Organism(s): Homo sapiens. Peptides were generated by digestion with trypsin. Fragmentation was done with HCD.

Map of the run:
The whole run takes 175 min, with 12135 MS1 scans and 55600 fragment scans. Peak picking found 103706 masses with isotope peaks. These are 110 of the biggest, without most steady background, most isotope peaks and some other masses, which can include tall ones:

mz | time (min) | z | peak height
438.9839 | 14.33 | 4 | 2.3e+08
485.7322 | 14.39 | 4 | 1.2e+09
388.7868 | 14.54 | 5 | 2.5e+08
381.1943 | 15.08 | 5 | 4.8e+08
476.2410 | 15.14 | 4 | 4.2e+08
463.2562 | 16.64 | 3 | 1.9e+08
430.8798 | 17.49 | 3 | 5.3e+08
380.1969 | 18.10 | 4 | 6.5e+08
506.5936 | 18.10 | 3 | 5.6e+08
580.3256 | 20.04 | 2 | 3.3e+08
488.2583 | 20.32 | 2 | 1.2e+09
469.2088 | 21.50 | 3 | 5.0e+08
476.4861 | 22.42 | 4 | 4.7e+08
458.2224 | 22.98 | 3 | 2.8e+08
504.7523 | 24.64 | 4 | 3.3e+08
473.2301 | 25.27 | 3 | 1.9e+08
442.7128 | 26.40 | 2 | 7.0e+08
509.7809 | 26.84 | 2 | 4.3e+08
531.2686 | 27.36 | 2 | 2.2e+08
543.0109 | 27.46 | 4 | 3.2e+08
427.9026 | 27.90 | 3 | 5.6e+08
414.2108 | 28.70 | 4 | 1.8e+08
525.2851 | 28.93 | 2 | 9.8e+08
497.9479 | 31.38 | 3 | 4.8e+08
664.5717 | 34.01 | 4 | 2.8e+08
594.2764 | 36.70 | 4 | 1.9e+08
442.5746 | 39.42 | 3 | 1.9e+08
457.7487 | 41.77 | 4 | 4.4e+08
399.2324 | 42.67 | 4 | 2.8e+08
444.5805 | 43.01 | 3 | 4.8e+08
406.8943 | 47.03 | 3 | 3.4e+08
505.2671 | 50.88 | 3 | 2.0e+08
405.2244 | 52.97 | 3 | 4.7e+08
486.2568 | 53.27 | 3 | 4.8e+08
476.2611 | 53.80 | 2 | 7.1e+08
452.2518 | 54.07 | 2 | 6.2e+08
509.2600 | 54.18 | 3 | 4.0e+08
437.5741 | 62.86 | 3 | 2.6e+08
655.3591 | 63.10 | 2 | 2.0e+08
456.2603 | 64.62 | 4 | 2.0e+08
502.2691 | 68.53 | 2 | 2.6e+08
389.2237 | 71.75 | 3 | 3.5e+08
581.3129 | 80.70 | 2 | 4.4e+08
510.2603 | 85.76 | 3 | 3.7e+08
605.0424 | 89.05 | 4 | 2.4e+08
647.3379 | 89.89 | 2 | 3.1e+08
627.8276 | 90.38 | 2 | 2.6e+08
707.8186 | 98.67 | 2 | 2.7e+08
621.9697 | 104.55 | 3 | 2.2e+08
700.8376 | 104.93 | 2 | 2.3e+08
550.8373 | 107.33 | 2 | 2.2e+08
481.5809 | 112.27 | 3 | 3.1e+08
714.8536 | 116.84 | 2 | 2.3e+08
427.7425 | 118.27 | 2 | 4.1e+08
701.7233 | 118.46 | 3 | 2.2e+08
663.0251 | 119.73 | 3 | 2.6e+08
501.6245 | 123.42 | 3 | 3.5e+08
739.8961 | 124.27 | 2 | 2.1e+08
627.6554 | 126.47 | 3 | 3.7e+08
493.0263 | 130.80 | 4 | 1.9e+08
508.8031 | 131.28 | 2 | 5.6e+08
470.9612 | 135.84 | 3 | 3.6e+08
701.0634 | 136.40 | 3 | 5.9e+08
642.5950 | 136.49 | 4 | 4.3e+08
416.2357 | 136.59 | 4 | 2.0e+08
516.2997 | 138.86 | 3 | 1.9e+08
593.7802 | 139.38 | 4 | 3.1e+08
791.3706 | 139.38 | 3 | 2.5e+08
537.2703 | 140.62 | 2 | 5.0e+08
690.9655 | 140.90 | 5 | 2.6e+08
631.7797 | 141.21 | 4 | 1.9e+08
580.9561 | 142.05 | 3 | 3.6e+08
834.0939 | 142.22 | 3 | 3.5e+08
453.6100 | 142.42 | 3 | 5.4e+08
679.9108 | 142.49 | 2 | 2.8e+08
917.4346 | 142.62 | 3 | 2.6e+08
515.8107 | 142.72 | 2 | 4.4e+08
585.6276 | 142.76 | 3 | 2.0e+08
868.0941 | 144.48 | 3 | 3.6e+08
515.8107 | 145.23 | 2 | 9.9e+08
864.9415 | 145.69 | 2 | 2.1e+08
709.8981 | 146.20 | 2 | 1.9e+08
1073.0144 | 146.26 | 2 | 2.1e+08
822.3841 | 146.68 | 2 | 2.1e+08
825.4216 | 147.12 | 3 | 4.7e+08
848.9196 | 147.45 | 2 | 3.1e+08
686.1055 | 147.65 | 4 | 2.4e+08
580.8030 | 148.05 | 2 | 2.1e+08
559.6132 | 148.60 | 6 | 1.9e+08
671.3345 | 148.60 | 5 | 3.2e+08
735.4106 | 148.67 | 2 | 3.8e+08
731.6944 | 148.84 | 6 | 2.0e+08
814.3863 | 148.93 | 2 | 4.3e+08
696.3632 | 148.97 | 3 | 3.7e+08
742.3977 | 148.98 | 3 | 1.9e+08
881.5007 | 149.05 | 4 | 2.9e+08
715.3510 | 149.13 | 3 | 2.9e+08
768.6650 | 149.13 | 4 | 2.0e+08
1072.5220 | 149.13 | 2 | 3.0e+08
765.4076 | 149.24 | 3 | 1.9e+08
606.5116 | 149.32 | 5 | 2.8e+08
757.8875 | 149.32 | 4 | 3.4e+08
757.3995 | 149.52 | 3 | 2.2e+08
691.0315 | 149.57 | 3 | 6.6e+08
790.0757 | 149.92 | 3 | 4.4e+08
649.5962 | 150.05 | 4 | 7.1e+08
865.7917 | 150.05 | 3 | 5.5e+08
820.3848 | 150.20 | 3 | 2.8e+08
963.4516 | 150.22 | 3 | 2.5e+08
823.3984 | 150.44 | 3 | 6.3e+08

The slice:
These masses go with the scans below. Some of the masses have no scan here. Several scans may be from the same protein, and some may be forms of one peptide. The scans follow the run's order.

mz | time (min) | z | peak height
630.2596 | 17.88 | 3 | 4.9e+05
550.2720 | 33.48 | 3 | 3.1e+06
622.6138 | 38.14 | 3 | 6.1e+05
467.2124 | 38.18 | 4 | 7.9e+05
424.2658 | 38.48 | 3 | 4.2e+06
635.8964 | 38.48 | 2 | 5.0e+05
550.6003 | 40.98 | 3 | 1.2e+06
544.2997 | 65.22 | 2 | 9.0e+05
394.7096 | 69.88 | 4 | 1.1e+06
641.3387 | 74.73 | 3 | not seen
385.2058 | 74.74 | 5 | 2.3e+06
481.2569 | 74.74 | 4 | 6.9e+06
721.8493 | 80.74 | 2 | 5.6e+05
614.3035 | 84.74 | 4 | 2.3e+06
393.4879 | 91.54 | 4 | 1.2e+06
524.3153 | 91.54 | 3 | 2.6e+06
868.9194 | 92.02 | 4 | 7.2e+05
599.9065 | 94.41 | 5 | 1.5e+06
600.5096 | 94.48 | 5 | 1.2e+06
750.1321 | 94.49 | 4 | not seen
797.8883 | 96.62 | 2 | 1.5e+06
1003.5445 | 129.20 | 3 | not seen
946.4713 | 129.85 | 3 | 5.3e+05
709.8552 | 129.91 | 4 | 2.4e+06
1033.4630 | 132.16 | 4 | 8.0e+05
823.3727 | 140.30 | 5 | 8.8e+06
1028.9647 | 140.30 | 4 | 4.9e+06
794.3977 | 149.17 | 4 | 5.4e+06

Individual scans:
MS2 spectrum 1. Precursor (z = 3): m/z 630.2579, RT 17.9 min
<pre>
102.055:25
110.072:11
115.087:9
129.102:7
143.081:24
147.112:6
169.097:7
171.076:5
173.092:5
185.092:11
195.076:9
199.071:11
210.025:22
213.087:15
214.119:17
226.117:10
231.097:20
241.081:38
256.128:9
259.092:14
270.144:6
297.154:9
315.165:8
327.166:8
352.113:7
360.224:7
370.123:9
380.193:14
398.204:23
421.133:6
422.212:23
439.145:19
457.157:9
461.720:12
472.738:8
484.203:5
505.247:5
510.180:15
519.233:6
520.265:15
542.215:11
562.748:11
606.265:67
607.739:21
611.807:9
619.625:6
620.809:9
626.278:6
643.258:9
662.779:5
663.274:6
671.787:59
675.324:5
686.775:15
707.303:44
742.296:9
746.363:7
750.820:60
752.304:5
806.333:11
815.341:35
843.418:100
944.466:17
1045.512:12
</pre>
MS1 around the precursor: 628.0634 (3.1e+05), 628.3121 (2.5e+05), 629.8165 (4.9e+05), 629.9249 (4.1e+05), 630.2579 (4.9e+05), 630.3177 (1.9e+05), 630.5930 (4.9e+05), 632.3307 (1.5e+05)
Candidate sequences:
* EEESAMSSDRMDC(+57.02)GRK isolated at M+1 [0.99]
Source protein: Myosin phosphatase Rho-interacting protein (MPRIP, Q6WCQ1)
Peaks accounted for:
mz,ion
102.06,a1
129.10,y1-H2O
147.11,y1
231.10,a2
241.08,b2-H2O
259.09,b2
370.12,b3-H2O
457.16,b4-H2O
461.72,y7++
519.23,y8++
520.27,y4
562.75,y9++
606.27,y10++
662.78,y11-H2O++
663.27,y11-NH3++
671.79,y11++
707.30,y12++
750.82,y13++
806.33,y14-H2O++
815.34,y14++

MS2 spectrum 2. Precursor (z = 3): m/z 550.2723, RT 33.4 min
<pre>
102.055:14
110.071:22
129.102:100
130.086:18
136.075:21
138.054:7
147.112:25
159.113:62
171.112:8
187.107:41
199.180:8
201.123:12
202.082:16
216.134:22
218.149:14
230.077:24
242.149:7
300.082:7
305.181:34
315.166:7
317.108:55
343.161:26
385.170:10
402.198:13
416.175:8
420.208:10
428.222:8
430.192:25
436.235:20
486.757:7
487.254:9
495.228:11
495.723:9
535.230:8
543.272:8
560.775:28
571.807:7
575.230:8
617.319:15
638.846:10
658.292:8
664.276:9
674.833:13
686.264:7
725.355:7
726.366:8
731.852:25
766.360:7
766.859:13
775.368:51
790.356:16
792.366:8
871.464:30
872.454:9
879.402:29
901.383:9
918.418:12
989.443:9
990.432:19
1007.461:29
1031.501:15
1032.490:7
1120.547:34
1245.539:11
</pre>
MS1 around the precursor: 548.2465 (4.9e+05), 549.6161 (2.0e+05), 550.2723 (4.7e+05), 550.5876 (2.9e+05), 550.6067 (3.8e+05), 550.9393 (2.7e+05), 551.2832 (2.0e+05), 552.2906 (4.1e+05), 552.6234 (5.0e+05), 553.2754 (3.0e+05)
Candidate sequences:
* VSNDIIQSKEDDSKA [0.99]
Source protein: Neural cell adhesion molecule 2 (NCAM2, O15394)
Peaks accounted for:
mz,ion
102.06,E immonium
159.11,a2
187.11,b2
201.12,y2-NH3
202.08,internal SN
216.13,internal SK
218.15,y2
230.08,internal ND
242.15,internal IQ
305.18,y3
317.11,internal SND
343.16,internal NDI
402.20,y4-H2O
416.18,b4
420.21,y4
430.19,internal SNDI
495.23,y9-H2O++
495.72,y9-NH3++
535.23,y5
560.78,y10++
617.32,y11++
664.28,y6
674.83,y12++
731.85,y13++
766.36,y14-H2O++
766.86,y14-NH3++
775.37,y14++
792.37,y7
879.40,y8
989.44,y9-H2O
990.43,y9-NH3
1007.46,y9
1120.55,y10

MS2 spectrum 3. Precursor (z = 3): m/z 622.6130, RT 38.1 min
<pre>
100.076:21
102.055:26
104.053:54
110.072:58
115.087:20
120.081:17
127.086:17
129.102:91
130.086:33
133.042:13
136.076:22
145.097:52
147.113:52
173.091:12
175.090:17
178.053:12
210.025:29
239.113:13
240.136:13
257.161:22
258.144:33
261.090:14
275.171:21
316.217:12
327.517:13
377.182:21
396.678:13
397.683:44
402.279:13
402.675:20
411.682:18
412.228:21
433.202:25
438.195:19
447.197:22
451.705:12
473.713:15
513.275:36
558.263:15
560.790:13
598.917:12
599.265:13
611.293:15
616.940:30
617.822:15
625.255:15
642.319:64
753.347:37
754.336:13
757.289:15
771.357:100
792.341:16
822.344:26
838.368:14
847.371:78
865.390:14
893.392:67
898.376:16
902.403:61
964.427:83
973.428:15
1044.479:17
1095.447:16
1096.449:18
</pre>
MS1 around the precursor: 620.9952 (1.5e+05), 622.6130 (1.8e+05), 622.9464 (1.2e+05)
Candidate sequences:
* ATC(+57.02)ERGFAAMEETHQK [0.99]
Source protein: Myosin phosphatase Rho-interacting protein (MPRIP, Q6WCQ1)
Peaks accounted for:
mz,ion
102.06,E immonium
104.05,M immonium
110.07,H immonium
120.08,F immonium
129.10,y1-H2O
130.09,y1-NH3
133.04,C(cam) immonium
145.10,a2
147.11,y1
173.09,b2
239.11,internal TH
257.16,y2-H2O
258.14,y2-NH3
261.09,internal ME
275.17,y2
377.18,y6-H2O++
402.68,b7-H2O++
411.68,b7++
412.23,y3
438.20,b8-H2O++
447.20,b8++
451.71,y7++
473.71,b9-H2O++
513.28,y4
616.94,precursor-NH3+++
642.32,y5
753.35,y6-H2O
754.34,y6-NH3
771.36,y6
822.34,b7
838.37,y14-H2O++
847.37,y14++
865.39,a8
893.39,b8
902.40,y7
964.43,b9
973.43,y8
1044.48,y9

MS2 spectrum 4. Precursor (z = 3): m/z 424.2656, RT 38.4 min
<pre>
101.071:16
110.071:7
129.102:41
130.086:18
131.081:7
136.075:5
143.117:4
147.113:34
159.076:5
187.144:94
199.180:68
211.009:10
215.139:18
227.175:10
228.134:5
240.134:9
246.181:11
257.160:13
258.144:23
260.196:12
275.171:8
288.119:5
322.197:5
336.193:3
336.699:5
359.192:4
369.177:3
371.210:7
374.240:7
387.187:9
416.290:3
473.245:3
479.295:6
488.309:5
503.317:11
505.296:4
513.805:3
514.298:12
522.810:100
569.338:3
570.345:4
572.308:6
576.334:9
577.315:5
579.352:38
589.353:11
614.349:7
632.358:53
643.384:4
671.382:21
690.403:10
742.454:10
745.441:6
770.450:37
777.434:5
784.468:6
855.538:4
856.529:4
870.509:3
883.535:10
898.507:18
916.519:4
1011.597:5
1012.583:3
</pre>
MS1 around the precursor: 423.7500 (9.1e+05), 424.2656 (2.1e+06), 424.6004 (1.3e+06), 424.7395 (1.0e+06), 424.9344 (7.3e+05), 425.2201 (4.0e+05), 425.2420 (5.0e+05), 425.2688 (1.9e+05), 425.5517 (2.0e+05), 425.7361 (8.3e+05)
Candidate sequences:
* IISTQRVVVQK [0.99]
Source protein: Neural cell adhesion molecule 2 (NCAM2, O15394)
Peaks accounted for:
mz,ion
101.07,Q immonium
129.10,y1-H2O
130.09,y1-NH3
147.11,y1
199.18,a2
227.18,b2
257.16,y2-H2O
258.14,y2-NH3
275.17,y2
374.24,y3
473.25,internal STQR
479.30,y8++
513.81,y9-H2O++
514.30,y9-NH3++
522.81,y9++
570.35,y10-H2O++
579.35,y10++
856.53,y7
Probably mixed in: ASTTLDIK (2+), giving b2 159.08, y2 260.20, y4 488.31, y5 589.35, y6 690.40, y7 777.43

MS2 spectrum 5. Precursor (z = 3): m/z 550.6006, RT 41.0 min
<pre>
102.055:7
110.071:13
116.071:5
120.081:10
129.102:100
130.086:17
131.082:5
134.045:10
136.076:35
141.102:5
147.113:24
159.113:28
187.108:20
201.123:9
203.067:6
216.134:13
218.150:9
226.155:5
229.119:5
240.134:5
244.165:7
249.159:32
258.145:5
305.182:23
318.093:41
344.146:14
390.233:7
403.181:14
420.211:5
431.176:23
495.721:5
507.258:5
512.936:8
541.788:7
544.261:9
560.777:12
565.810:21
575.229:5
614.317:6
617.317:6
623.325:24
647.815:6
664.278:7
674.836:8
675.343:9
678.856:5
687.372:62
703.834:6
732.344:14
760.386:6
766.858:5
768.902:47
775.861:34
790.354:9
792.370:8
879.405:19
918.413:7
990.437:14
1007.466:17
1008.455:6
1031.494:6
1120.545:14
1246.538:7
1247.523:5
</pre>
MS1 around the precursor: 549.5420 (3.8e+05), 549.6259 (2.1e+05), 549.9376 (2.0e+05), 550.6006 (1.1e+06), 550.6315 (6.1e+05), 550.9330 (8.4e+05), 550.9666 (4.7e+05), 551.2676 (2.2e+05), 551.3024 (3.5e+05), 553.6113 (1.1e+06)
Compared with scan 2, this peptide measures about 0.98 Da heavier. Recurring here: scan 2's y6, y7, y8, y9, y10, y10++, y11++ and y12++. Moved by the same mass, divided by the ion's charge: scan 2's y13++ to 732.34, y14++ to 775.86.
Candidate sequences:
* VSN(+0.98)DIIQSKEDDSKA [0.99]
Source protein: Neural cell adhesion molecule 2 (NCAM2, O15394)
Peaks accounted for:
mz,ion
102.06,E immonium
159.11,a2
187.11,b2
201.12,y2-NH3
218.15,y2
305.18,y3
318.09,internal SN(+0.98)D
344.15,internal N(+0.98)DI
403.18,y4-NH3
420.21,y4
431.18,internal SN(+0.98)DI
495.72,y9-NH3++
560.78,y10++
617.32,y11++
664.28,y6
674.84,y12++
675.34,y12++ iso1
732.34,y13++
766.86,y14-H2O++
775.86,y14++
792.37,y7
879.41,y8
990.44,y9-NH3
1007.47,y9
1120.55,y10

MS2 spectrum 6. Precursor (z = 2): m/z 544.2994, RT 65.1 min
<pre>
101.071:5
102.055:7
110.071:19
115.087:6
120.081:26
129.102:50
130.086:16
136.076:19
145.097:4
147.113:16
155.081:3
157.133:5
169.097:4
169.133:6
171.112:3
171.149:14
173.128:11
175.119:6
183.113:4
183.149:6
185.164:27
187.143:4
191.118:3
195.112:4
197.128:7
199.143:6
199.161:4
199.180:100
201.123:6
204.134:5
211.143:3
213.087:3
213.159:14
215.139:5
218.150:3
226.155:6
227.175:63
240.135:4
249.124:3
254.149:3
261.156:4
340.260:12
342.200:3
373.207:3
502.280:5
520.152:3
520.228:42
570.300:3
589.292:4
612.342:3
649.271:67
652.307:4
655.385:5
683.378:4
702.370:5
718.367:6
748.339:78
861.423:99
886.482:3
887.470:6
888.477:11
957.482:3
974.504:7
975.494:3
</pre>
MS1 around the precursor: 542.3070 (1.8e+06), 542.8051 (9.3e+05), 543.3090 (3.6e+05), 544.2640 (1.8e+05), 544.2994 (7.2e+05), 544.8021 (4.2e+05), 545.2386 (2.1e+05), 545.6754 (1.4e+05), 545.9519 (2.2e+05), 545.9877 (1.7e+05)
Candidate sequences:
* LIIVEGC(+57.02)QR [0.99]
Source protein: Sodium/potassium-transporting ATPase subunit alpha-3 (ATP1A3, P13637) (or a close relative)
Peaks accounted for:
mz,ion
101.07,Q immonium
102.06,E immonium
175.12,y1
185.16,internal IV-CO
199.18,a2
213.16,internal IV
227.18,b2
340.26,b3
342.20,internal IVE
520.23,y4
649.27,y5
748.34,y6
861.42,y7
957.48,y8-NH3
974.50,y8

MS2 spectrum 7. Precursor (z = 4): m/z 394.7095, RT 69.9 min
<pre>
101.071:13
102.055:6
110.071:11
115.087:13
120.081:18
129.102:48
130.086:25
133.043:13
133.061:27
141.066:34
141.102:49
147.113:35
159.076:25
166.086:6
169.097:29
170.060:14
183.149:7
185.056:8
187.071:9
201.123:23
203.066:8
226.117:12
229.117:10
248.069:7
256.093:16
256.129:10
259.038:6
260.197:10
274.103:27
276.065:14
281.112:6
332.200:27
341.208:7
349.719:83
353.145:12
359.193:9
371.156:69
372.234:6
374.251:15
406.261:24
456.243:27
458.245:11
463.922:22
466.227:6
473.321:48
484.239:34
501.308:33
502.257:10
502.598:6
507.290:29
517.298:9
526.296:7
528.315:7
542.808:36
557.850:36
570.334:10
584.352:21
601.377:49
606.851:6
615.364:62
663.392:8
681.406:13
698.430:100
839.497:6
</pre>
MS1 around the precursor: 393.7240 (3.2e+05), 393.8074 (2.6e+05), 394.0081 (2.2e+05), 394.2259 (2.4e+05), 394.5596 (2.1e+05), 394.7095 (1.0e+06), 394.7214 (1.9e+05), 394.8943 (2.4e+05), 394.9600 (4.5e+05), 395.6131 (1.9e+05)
Candidate sequences:
* ADC(+57.02)DISRLKEQLK [0.99]
Source protein: Myosin phosphatase Rho-interacting protein (MPRIP, Q6WCQ1)
Peaks accounted for:
mz,ion
101.07,Q immonium
102.06,E immonium
129.10,y1-H2O
130.09,y1-NH3
133.04,C(cam) immonium
147.11,y1
159.08,a2
187.07,b2
260.20,y2
372.23,y9+++
463.92,y11+++
501.31,y8++
517.30,y4
557.85,y9++
606.85,y10-NH3++
615.36,y10++

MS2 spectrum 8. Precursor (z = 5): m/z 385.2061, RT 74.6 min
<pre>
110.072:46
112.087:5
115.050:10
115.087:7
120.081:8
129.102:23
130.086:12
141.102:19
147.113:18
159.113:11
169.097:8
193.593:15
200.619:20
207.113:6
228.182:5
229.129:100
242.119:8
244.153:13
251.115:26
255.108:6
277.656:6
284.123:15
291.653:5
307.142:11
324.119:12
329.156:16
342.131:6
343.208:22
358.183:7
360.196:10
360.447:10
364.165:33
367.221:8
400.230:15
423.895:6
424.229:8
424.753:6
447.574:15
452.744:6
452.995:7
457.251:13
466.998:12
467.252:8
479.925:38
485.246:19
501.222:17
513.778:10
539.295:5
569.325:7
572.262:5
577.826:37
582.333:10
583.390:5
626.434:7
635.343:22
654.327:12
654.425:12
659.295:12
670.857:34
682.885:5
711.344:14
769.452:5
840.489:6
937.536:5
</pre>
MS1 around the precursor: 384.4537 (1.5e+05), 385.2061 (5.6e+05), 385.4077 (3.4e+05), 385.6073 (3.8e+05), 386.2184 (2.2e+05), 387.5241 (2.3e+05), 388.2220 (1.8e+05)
Candidate sequences:
* GGDRVPADLRIISAHGC(+57.02)K [0.99]
Source protein: Sodium/potassium-transporting ATPase subunit alpha-3 (ATP1A3, P13637)
Peaks accounted for:
mz,ion
110.07,H immonium
112.09,R-NH3 immonium
115.05,b2
129.10,y1-H2O
130.09,y1-NH3
141.10,internal PA-CO
147.11,y1
169.10,internal PA
193.59,b4++
251.12,y4++
284.12,internal PAD
291.65,b6++
307.14,y2
329.16,internal GDR
364.17,y3
423.90,y11+++
424.23,y11+++ iso1
447.57,y12+++
457.25,a5
479.93,y13+++
485.25,b5
501.22,y4
539.30,b16+++
572.26,y5
577.83,y10++
635.34,y11++
659.30,y6
670.86,y12++

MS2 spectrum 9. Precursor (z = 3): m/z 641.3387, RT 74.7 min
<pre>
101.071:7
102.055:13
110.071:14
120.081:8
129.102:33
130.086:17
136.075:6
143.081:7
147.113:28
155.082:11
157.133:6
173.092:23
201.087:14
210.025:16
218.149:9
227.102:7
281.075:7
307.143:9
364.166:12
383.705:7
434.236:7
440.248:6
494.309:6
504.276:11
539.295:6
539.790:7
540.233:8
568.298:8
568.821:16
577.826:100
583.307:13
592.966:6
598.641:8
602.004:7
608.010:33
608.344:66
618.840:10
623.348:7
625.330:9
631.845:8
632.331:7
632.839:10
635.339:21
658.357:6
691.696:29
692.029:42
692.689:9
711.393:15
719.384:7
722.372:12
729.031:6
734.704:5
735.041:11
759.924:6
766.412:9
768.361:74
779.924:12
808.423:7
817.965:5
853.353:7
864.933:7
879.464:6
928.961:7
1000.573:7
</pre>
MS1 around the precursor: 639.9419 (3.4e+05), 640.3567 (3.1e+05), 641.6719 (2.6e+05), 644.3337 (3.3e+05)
The same neutral mass as scan 8, in a different charge state and at about the same time. The peaks in common include scan 8's y1, y2, y3, y10++ and y11++.
Candidate sequences:
* GGDRVPADLRIISAHGC(+57.02)K [0.90]
Source protein: Sodium/potassium-transporting ATPase subunit alpha-3 (ATP1A3, P13637)
Peaks accounted for:
mz,ion
110.07,H immonium
129.10,y1-H2O
130.09,y1-NH3
147.11,y1
307.14,y2
364.17,y3
568.82,y10-H2O++
577.83,y10++
635.34,y11++
711.39,b14++
719.38,y13++
768.36,b8
779.92,b15++

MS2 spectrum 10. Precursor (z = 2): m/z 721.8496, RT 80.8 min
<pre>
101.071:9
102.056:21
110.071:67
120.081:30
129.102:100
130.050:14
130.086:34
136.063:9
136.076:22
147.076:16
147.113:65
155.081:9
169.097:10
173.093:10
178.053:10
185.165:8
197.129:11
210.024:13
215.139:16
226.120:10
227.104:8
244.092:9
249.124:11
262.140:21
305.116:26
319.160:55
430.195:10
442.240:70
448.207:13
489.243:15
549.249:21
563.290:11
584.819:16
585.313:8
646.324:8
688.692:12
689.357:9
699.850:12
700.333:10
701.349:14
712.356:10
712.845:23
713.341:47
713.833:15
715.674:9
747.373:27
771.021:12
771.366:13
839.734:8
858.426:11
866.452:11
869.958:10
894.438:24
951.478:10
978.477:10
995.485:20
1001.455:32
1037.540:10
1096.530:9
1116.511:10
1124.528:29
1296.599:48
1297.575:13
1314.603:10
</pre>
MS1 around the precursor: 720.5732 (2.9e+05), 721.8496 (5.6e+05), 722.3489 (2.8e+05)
Candidate sequences:
* RAVDGFTFTEGDK [0.99]
Source protein: Neural cell adhesion molecule 2 (NCAM2, O15394)
Peaks accounted for:
mz,ion
102.06,E immonium
120.08,F immonium
129.10,y1-H2O
130.09,y1-NH3
147.11,y1
249.12,internal FT
262.14,y2
319.16,y3
430.20,y4-H2O
442.24,b4
448.21,y4
489.24,b9-H2O++
549.25,y5
646.32,b6
712.85,precursor-H2O++
713.34,precursor-NH3++
747.37,b7
866.45,a8
894.44,b8
978.48,b9-NH3
995.49,b9
1001.46,y9
1124.53,b10
1296.60,b12

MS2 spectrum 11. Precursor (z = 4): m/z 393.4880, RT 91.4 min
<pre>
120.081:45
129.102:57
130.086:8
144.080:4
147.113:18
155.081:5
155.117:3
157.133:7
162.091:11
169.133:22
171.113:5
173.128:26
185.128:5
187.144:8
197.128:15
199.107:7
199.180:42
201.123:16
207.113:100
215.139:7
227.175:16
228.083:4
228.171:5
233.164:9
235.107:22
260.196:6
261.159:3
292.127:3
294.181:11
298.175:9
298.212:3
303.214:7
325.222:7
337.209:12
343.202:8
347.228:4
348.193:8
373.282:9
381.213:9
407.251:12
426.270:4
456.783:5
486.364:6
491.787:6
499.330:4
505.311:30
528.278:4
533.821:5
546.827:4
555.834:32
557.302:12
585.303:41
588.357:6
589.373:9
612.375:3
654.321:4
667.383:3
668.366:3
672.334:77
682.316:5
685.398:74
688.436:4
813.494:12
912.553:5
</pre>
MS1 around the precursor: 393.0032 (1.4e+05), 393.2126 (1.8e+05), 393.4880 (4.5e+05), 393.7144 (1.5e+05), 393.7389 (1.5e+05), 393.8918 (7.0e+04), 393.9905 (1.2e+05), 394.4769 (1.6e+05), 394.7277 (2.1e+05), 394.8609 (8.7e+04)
Candidate sequences:
* SFLITPVKPAVDRK [0.99]
Source protein: CRACD-like protein (CRACDL, Q6NV74)
Peaks accounted for:
mz,ion
120.08,F immonium
129.10,y1-H2O
130.09,y1-NH3
147.11,y1
169.13,internal PV-CO
171.11,internal AV
187.14,internal IT-CO
197.13,internal PV
199.11,internal TP
199.18,internal LI-CO
207.11,a2
215.14,internal IT
227.18,internal LI
228.17,internal VK
233.16,internal FL-CO
235.11,b2
261.16,internal FL
298.18,internal TPV
303.21,y2
325.22,internal PVK
337.21,y9+++
343.20,y6++
348.19,b3
407.25,y7++
426.27,internal TPVK
456.78,y8++
505.31,y9++
546.83,y10-H2O++
555.83,y10++
612.38,y11++
667.38,y6-H2O
668.37,y6-NH3
685.40,y6
813.49,y7
912.55,y8
Probably mixed in: LSGFSFK (2+), giving b2 201.12, y2 294.18, y3 381.21, y4 528.28, y5 585.30, y6 672.33

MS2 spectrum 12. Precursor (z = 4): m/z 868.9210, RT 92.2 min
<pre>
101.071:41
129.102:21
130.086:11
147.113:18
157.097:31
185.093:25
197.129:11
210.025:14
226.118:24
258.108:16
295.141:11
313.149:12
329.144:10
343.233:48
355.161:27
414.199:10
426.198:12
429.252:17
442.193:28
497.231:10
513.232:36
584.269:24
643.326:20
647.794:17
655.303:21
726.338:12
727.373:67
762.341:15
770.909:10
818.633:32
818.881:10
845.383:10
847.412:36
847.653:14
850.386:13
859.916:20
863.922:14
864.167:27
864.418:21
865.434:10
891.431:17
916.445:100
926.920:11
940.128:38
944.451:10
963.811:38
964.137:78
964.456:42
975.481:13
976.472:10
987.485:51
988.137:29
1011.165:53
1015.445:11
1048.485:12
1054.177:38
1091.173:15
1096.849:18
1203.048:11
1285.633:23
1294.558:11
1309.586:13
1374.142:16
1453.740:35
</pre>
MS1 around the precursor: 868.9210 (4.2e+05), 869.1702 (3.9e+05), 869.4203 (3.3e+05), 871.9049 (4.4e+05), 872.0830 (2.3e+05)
Candidate sequences:
* SPQEAAAAPGTREPC(+57.02)PAAQEPAPSEDRNPFPVK [0.90]
Source protein: CRACD-like protein (CRACDL, Q6NV74)
Peaks accounted for:
mz,ion
101.07,Q immonium
129.10,y1-H2O
130.09,y1-NH3
147.11,y1
157.10,a2
185.09,b2
197.13,internal PV
226.12,internal PQ
258.11,internal QE
295.14,b3-H2O
313.15,b3
329.14,internal QEA
343.23,y3
355.16,internal PQE
414.20,a4
426.20,internal PQEA
429.25,y7++
442.19,b4
497.23,internal PQEAA
513.23,b5
584.27,b6
643.33,y11++
655.30,b7
726.34,b8
727.37,y13++
762.34,b15++
847.41,y15-NH3++
864.42,precursor-H2O++++
891.43,y16++
916.45,y25+++
940.13,y26+++
963.81,y27+++
964.14,y27+++ iso1
964.46,b11-NH3
975.48,y18++
987.49,y28+++
1011.17,y29+++
1054.18,y30+++
1096.85,y31+++
1285.63,y11
1374.14,y25++
1453.74,y13

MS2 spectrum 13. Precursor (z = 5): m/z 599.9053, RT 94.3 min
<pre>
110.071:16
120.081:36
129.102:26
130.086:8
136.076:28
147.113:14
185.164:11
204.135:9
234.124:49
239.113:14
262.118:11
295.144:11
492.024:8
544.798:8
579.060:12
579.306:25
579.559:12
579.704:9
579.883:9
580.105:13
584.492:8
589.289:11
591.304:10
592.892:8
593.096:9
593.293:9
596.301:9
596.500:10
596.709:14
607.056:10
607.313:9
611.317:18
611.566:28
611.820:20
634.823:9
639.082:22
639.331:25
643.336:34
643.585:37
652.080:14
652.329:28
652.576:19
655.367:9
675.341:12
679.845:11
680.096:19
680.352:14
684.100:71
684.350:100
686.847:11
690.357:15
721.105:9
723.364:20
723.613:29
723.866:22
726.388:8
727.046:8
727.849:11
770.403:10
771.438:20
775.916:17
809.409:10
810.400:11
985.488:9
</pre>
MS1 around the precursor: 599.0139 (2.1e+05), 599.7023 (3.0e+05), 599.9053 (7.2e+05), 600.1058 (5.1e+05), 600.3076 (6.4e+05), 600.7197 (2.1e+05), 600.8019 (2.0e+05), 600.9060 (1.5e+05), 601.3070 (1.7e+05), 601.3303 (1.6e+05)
Candidate sequences:
* THNVHVEIEQRWHQVETTPLREEK [0.60]
Source protein: Myosin phosphatase Rho-interacting protein (MPRIP, Q6WCQ1), if the peptide is right
Peaks accounted for:
mz,ion
110.07,H immonium
129.10,y1-H2O
130.09,y1-NH3
147.11,y1
239.11,b2
295.14,b5++
589.29,b5
596.30,precursor-H2O^5
596.50,precursor-NH3^5
727.05,y17+++
771.44,y6

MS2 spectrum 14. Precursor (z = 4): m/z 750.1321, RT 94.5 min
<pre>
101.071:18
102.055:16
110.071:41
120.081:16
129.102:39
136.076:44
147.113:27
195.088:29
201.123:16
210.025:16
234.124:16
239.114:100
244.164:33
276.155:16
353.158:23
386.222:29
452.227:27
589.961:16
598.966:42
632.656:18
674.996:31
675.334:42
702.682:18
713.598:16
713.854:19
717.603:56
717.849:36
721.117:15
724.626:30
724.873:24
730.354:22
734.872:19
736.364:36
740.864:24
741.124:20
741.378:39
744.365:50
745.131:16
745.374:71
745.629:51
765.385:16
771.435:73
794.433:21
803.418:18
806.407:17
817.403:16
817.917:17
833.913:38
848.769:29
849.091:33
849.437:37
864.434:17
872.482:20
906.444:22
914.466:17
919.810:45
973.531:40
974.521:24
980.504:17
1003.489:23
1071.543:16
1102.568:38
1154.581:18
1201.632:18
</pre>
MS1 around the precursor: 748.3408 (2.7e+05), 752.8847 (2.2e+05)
Candidate sequences:
* THNVHVEIEQRWHQVETTPLREEK isolated at M+2 [0.90]
* THNVHVEIEQRWHQ(+0.98)VETTPLREEK isolated at M+1 [0.05]
Source protein: Myosin phosphatase Rho-interacting protein (MPRIP, Q6WCQ1)
Fragments explained for the leading candidate:
mz,ion
101.07,Q immonium
102.06,E immonium
110.07,H immonium
129.10,y1-H2O
147.11,y1
239.11,b2
276.16,y2
353.16,b3
386.22,y6++
452.23,b4
598.97,b14+++
675.00,b16+++
675.33,b16+++ iso1
724.87,y12-H2O++
745.13,precursor-H2O++++
745.37,precursor-NH3++++
745.63,precursor-NH3++++ iso1
765.39,b12++
771.44,y6
817.40,b7
817.92,y13-H2O++
833.91,b13++
848.77,y20+++
864.43,b21+++
872.48,y7
919.81,y22+++
973.53,y8
1003.49,b16-NH3++
1102.57,y9
1154.58,y18++
1201.63,y10

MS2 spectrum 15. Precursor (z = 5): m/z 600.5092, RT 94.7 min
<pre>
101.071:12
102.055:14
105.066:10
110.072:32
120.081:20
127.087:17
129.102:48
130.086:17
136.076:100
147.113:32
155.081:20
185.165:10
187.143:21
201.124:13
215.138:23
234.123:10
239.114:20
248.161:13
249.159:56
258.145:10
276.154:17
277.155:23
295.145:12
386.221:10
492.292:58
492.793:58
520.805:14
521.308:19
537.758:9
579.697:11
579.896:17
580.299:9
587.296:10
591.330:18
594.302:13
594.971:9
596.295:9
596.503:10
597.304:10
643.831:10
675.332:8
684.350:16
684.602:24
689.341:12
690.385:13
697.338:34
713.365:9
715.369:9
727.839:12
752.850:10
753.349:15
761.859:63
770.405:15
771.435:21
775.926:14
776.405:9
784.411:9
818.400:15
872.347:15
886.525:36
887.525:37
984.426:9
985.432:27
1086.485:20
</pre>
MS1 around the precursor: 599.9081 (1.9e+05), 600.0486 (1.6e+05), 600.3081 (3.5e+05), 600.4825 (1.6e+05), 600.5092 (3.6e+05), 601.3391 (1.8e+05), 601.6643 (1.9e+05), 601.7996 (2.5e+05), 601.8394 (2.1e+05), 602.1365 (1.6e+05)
Candidate sequences:
* THNVHVEIEQRWHQVETTPLREEK isolated at M+3 [0.85]
Source protein: Myosin phosphatase Rho-interacting protein (MPRIP, Q6WCQ1)
Peaks accounted for:
mz,ion
101.07,Q immonium
102.06,E immonium
110.07,H immonium
129.10,y1-H2O
130.09,y1-NH3
147.11,y1
239.11,b2
258.15,y2-H2O
276.15,y2
295.15,b5++
386.22,y6++
579.70,y23^5
579.90,y23^5 iso1
594.30,b10++
596.50,precursor-NH3^5
771.44,y6
818.40,y13-NH3++

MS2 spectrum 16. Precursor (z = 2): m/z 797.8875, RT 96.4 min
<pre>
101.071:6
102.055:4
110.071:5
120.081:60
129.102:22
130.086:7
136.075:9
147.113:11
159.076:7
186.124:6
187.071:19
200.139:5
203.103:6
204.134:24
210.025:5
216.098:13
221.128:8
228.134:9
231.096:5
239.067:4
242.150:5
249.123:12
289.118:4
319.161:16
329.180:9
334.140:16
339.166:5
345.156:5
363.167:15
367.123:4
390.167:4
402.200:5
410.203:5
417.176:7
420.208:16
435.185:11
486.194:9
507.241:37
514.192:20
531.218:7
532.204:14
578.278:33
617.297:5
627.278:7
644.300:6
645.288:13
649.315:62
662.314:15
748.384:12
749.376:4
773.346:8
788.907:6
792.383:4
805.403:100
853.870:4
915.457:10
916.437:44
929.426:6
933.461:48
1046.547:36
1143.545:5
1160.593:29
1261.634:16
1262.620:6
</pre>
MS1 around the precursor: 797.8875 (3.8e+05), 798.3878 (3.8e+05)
Candidate sequences:
* GEFTNLQGVAASTN(+0.98)GK [0.99]
Source protein: Tripartite motif-containing protein 2 (TRIM2, Q9C040)
Peaks accounted for:
mz,ion
101.07,Q immonium
102.06,E immonium
120.08,F immonium
129.10,y1-H2O
130.09,y1-NH3
147.11,y1
159.08,a2
186.12,y2-H2O
187.07,b2
200.14,internal NL-CO
204.13,y2
216.10,internal TN
221.13,internal FT-CO
228.13,internal NL
242.15,internal LQ
249.12,internal FT
319.16,y3
329.18,internal TNL
334.14,b3
345.16,internal FTN-H2O
363.17,internal FTN
402.20,y4-H2O
417.18,b4-H2O
420.21,y4
435.19,b4
507.24,y5
531.22,b5-H2O
532.20,b5-NH3
578.28,y6
644.30,b6-H2O
645.29,b6-NH3
649.32,y7
662.31,b6
748.38,y8
773.35,b7-NH3
805.40,y9
915.46,y10-H2O
916.44,y10-NH3
933.46,y10
1046.55,y11
1160.59,y12
1261.63,y13

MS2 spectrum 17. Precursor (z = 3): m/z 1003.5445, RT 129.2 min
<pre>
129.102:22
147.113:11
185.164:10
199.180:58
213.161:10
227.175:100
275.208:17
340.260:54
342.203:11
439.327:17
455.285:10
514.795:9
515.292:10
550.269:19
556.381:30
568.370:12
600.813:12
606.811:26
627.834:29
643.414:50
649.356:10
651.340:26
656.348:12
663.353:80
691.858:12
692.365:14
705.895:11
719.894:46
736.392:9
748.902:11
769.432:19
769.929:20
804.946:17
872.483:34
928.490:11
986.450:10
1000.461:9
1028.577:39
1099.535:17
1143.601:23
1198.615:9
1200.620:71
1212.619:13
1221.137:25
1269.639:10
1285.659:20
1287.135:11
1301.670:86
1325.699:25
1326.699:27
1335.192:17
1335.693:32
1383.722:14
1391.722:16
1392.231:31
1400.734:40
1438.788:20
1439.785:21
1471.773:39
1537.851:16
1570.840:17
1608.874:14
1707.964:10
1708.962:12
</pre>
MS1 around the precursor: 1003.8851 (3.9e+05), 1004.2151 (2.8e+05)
Candidate sequences:
* LIIVEGC(+57.02)QRQGAIVAVTGDGVNDSPALKK [0.99]
Source protein: Sodium/potassium-transporting ATPase subunit alpha-3 (ATP1A3, P13637) (or a close relative)
Peaks accounted for:
mz,ion
129.10,y1-H2O
147.11,y1
185.16,internal IV-CO
199.18,a2
213.16,internal IV
227.18,b2
275.21,y2
340.26,b3
342.20,internal IVE
439.33,b4
455.29,internal IIVE
514.80,y10++
515.29,y10++ iso1
556.38,y5
568.37,b5
600.81,y12++
627.83,b11++
643.41,y6
651.34,y13++
663.35,b12++
692.37,y14-NH3++
719.89,b13++
736.39,y15++
769.43,b14++
769.93,b14++ iso1
804.95,b15++
872.48,y8
1028.58,y10
1143.60,y11
1200.62,y12
1212.62,y24-NH3++
1221.14,y24++
1285.66,y25++
1301.67,y13
1325.70,b12
1326.70,b12 iso1
1335.19,y26++
1335.69,y26++ iso1
1383.72,y14-NH3
1391.72,y27++
1392.23,y27++ iso1
1400.73,y14
1438.79,b13
1439.79,b13 iso1
1471.77,y15
1537.85,b14
1570.84,y16
1608.87,b15
1707.96,b16
1708.96,b16 iso1

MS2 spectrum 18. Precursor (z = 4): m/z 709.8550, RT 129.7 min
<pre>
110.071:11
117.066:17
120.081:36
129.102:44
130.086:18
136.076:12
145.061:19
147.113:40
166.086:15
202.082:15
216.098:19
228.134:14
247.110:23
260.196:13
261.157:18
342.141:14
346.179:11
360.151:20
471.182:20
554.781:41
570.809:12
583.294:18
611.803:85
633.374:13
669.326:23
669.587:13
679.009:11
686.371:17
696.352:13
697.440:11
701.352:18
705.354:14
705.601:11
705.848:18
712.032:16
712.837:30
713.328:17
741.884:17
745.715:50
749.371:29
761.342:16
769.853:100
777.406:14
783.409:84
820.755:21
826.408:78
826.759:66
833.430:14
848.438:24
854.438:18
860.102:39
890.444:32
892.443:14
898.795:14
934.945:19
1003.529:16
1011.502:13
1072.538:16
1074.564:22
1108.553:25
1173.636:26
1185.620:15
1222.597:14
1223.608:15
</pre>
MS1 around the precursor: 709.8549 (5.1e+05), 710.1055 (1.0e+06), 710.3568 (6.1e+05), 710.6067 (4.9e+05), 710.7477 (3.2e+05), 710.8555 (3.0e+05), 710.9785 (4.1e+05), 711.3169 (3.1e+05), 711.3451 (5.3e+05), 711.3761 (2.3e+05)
Candidate sequences:
* GSNTELTVRNIINSDGGPYVC(+57.02)RATNK [0.99]
Source protein: Neural cell adhesion molecule 2 (NCAM2, O15394)
Peaks accounted for:
mz,ion
117.07,a2
129.10,y1-H2O
130.09,y1-NH3
136.08,Y immonium
145.06,b2
147.11,y1
202.08,internal SN
216.10,internal NT
228.13,internal NI
261.16,y2
342.14,b4-H2O
360.15,b4
471.18,b5-H2O
554.78,y9++
583.29,y10++
611.80,y11++
679.01,y18+++
705.35,precursor-H2O++++
705.60,precursor-NH3++++
705.85,precursor-NH3++++ iso1
712.03,y19+++
712.84,y13++
741.88,b14-NH3++
745.72,y20+++
749.37,y6
761.34,y14-NH3++
769.85,y14++
783.41,y21+++
848.44,y7
860.10,y23+++
1011.50,y8
1072.54,b10
1108.55,y9
1185.62,b11
1222.60,y11
1223.61,y11 iso1

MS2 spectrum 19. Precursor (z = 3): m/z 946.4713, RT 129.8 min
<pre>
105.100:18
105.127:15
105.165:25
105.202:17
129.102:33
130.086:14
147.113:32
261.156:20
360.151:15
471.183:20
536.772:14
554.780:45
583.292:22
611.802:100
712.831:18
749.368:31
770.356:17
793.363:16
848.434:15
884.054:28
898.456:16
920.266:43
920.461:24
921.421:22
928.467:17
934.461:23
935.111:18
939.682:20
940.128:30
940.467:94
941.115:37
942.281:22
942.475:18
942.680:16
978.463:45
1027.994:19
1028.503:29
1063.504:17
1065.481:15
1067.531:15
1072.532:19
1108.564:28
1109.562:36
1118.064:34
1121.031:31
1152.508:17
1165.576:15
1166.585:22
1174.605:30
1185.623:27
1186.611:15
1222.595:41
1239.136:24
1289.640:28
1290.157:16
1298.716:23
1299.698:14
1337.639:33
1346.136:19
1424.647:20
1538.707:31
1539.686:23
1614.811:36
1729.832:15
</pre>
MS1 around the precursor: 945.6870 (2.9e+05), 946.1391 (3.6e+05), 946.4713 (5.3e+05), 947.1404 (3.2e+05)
Candidate sequences:
* GSNTELTVRNIINSDGGPYVC(+57.02)RATNK isolated at M+1 [0.99]
Source protein: Neural cell adhesion molecule 2 (NCAM2, O15394)
Peaks accounted for:
mz,ion
129.10,y1-H2O
130.09,y1-NH3
147.11,y1
261.16,y2
360.15,b4
471.18,b5-H2O
536.77,b10++
554.78,y9++
583.29,y10++
611.80,y11++
712.83,y13++
749.37,y6
848.43,y7
940.13,precursor-H2O+++
940.47,precursor-NH3+++
1067.53,y19++
1072.53,b10
1108.56,y9
1109.56,y20-NH3++
1118.06,y20++
1165.58,y10
1166.59,y10 iso1
1174.61,y21++
1185.62,b11
1222.60,y11
1239.14,y22++
1289.64,y23++
1298.72,b12
1337.64,y12
1424.65,y13
1538.71,y14
1614.81,b15

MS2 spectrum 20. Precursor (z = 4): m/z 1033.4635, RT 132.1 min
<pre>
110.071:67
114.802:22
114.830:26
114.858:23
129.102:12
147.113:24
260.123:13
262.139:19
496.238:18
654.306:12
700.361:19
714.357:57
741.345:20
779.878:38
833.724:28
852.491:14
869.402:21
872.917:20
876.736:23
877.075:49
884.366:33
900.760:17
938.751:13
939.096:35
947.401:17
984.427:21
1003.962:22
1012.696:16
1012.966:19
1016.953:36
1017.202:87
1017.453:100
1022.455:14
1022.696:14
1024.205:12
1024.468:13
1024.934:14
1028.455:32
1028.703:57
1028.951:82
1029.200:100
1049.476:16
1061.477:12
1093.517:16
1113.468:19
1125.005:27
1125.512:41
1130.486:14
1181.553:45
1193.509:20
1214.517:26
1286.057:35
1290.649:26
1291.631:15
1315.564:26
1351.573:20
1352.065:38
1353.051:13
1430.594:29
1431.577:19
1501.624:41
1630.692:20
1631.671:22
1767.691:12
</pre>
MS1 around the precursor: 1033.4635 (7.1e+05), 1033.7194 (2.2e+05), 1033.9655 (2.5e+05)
Candidate sequences:
* TGTLTQNRM(+15.99)TVAHMWFDNQIHEADTTEDQSGTSFDK isolated at M+2 [0.85]
* TGTLTQNRM(+15.99)TVAHMWFDN(+0.98)QIHEADTTEDQSGTSFDK isolated at M+1 [0.15]
Source protein: Sodium/potassium-transporting ATPase subunit alpha-3 (ATP1A3, P13637)
Fragments explained for the leading candidate:
mz,ion
110.07,H immonium
129.10,y1-H2O
147.11,y1
260.12,b3
262.14,y2
496.24,y4
654.31,y6
714.36,b13++
741.35,y7
779.88,b14++
833.72,b21+++
869.40,y8
872.92,b15++
876.74,b22+++
877.08,b22+++ iso1
884.37,y16++
938.75,b24+++
984.43,y9
1003.96,b17++
1028.46,precursor-H2O++++
1028.70,precursor-NH3++++
1028.95,precursor-NH3++++ iso1
1029.20,precursor-NH3++++ iso2
1113.47,y10
1125.01,b19++
1125.51,b19++ iso1
1181.55,b20++
1214.52,y11
1286.06,y22++
1290.65,b12
1315.56,y12
1351.57,y23++
1352.07,y23++ iso1
1430.59,y13
1501.62,y14
1630.69,y15

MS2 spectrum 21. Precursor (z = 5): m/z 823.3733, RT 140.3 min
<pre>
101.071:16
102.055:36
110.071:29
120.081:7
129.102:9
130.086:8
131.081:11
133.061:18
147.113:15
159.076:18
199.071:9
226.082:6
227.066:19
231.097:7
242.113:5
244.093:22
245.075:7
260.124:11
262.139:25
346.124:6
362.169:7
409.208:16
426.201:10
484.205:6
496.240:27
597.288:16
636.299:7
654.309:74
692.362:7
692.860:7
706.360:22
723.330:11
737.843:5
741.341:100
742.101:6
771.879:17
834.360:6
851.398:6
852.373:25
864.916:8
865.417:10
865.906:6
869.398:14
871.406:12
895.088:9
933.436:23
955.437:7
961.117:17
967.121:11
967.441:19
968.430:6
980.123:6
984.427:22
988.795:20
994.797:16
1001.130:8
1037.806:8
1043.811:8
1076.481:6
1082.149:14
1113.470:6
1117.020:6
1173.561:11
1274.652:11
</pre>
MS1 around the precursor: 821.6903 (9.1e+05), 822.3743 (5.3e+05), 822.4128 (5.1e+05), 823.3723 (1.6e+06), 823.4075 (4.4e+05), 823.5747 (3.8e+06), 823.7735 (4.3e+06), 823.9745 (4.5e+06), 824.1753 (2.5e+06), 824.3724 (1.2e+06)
Candidate sequences:
* TGTLTQNRMTVAHMWFDNQIHEADTTEDQSGTSFDK [0.99]
Source protein: Sodium/potassium-transporting ATPase subunit alpha-3 (ATP1A3, P13637)
Peaks accounted for:
mz,ion
101.07,Q immonium
102.06,E immonium
110.07,H immonium
120.08,F immonium
129.10,y1-H2O
130.09,y1-NH3
131.08,a2
147.11,y1
159.08,b2
227.07,internal ED-H2O
231.10,internal TE
242.11,b3-H2O
244.09,internal DQ
245.08,internal ED
260.12,b3
262.14,y2
346.12,internal TED
362.17,y7-H2O++
409.21,y3
426.20,y8-H2O++
484.21,y9-NH3++
496.24,y4
597.29,y5
636.30,y6-H2O
654.31,y6
706.36,b13++
723.33,y7-H2O
741.34,y7
771.88,b14++
852.37,y8-NH3
864.92,b15++
865.42,b15++ iso1
869.40,y8
871.41,b22+++
895.09,b23+++
933.44,b24+++
967.12,b25+++
984.43,y9
1043.81,b27+++
1082.15,b28+++
1113.47,y10
1117.02,b19++
1173.56,b20++
1274.65,b12

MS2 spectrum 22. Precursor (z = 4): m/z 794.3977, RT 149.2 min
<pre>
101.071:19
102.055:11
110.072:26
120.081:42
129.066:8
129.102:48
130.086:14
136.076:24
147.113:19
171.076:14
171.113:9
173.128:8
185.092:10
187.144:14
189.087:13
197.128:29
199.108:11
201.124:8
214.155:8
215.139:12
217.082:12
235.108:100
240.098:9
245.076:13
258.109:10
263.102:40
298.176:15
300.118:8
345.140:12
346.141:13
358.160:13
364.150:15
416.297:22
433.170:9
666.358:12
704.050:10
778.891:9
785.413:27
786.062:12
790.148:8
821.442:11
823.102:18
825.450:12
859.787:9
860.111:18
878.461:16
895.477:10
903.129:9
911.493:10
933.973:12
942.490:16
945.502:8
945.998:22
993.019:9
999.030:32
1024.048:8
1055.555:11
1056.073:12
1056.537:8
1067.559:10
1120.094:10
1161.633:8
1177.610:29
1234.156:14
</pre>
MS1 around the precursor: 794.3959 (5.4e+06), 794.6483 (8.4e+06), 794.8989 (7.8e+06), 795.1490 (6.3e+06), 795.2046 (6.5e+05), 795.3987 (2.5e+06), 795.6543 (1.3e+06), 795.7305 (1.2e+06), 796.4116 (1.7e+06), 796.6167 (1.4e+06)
Candidate sequences:
* DFTSEQIDEILQNHTEIVFARTSPQQK [0.90]
Source protein: Sodium/potassium-transporting ATPase subunit alpha-3 (ATP1A3, P13637)
Peaks accounted for:
mz,ion
101.07,Q immonium
102.06,E immonium
110.07,H immonium
120.08,F immonium
129.10,y1-H2O
130.09,y1-NH3
147.11,y1
171.08,internal TS-H2O
185.09,internal SP
189.09,internal TS
217.08,internal SE
235.11,a2
240.10,internal EQ-H2O
245.08,internal DE
258.11,internal EQ
263.10,b2
345.14,internal SEQ
346.14,b3-H2O
358.16,internal IDE
364.15,b3
433.17,b4-H2O
666.36,y17+++
704.05,y18+++
785.41,y20+++
790.15,precursor-NH3++++
821.44,y14++
823.10,y21+++
878.46,y15++
933.97,y16-NH3++
942.49,y16++
999.03,y17++
1120.09,y19++
1161.63,y10
1177.61,y20++
1234.16,y21++

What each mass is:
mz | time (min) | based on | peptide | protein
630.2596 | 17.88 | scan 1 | EEESAMSSDRMDC(+57.02)GRK isolated at M+1 | MPRIP
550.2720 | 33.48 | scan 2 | VSNDIIQSKEDDSKA | NCAM2
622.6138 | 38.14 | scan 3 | ATC(+57.02)ERGFAAMEETHQK | MPRIP
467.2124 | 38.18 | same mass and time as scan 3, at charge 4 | ATC(+57.02)ERGFAAMEETHQK | MPRIP
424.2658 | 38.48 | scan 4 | IISTQRVVVQK | NCAM2
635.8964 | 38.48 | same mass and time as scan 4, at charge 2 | IISTQRVVVQK | NCAM2
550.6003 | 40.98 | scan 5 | VSN(+0.98)DIIQSKEDDSKA | NCAM2
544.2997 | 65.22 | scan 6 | LIIVEGC(+57.02)QR | ATP1A3 (or a close relative)
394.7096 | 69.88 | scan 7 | ADC(+57.02)DISRLKEQLK | MPRIP
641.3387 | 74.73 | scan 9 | GGDRVPADLRIISAHGC(+57.02)K | ATP1A3
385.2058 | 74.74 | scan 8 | GGDRVPADLRIISAHGC(+57.02)K | ATP1A3
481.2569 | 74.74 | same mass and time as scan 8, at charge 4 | GGDRVPADLRIISAHGC(+57.02)K | ATP1A3
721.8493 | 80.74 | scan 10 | RAVDGFTFTEGDK | NCAM2
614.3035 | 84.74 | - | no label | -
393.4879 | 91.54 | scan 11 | SFLITPVKPAVDRK | CRACDL
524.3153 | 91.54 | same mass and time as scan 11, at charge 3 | SFLITPVKPAVDRK | CRACDL
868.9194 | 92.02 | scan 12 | SPQEAAAAPGTREPC(+57.02)PAAQEPAPSEDRNPFPVK | CRACDL
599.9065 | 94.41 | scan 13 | THNVHVEIEQRWHQVETTPLREEK (uncertain) | MPRIP, if the peptide is right
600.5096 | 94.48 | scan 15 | THNVHVEIEQRWHQVETTPLREEK isolated at M+3 | MPRIP
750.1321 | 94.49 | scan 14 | THNVHVEIEQRWHQVETTPLREEK isolated at M+2 | MPRIP
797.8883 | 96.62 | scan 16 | GEFTNLQGVAASTN(+0.98)GK | TRIM2
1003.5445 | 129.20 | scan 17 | LIIVEGC(+57.02)QRQGAIVAVTGDGVNDSPALKK | ATP1A3 (or a close relative)
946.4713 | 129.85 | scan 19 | GSNTELTVRNIINSDGGPYVC(+57.02)RATNK isolated at M+1 | NCAM2
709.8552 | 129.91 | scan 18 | GSNTELTVRNIINSDGGPYVC(+57.02)RATNK | NCAM2
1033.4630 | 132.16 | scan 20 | TGTLTQNRM(+15.99)TVAHMWFDNQIHEADTTEDQSGTSFDK isolated at M+2 | ATP1A3
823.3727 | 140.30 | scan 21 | TGTLTQNRMTVAHMWFDNQIHEADTTEDQSGTSFDK | ATP1A3
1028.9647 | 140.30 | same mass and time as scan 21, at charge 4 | TGTLTQNRMTVAHMWFDNQIHEADTTEDQSGTSFDK | ATP1A3
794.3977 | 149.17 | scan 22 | DFTSEQIDEILQNHTEIVFARTSPQQK | ATP1A3

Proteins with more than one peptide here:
- Scans 1, 3, 7, 14 and 15: 4 peptides of Myosin phosphatase Rho-interacting protein (MPRIP, Q6WCQ1). These scans cover residues 245-260, 629-652, 722-737 and 955-967 of its 1025 residues. Scan 13 may belong here too.
- Scans 2, 4, 5, 10, 18 and 19: 4 peptides of Neural cell adhesion molecule 2 (NCAM2, O15394). These scans cover residues 61-71, 261-286, 336-348 and 823-837 of its 837 residues.
- Scans 6, 8, 9, 17, 20, 21 and 22: 5 peptides of Sodium/potassium-transporting ATPase subunit alpha-3 (ATP1A3, P13637). These scans cover residues 185-202, 368-403 and 662-717 of its 1013 residues. 2 of the peptides could also come from a close relative.
- Scans 11 and 12: 2 peptides of CRACD-like protein (CRACDL, Q6NV74). These scans cover residues 653-685 and 881-894 of its 962 residues.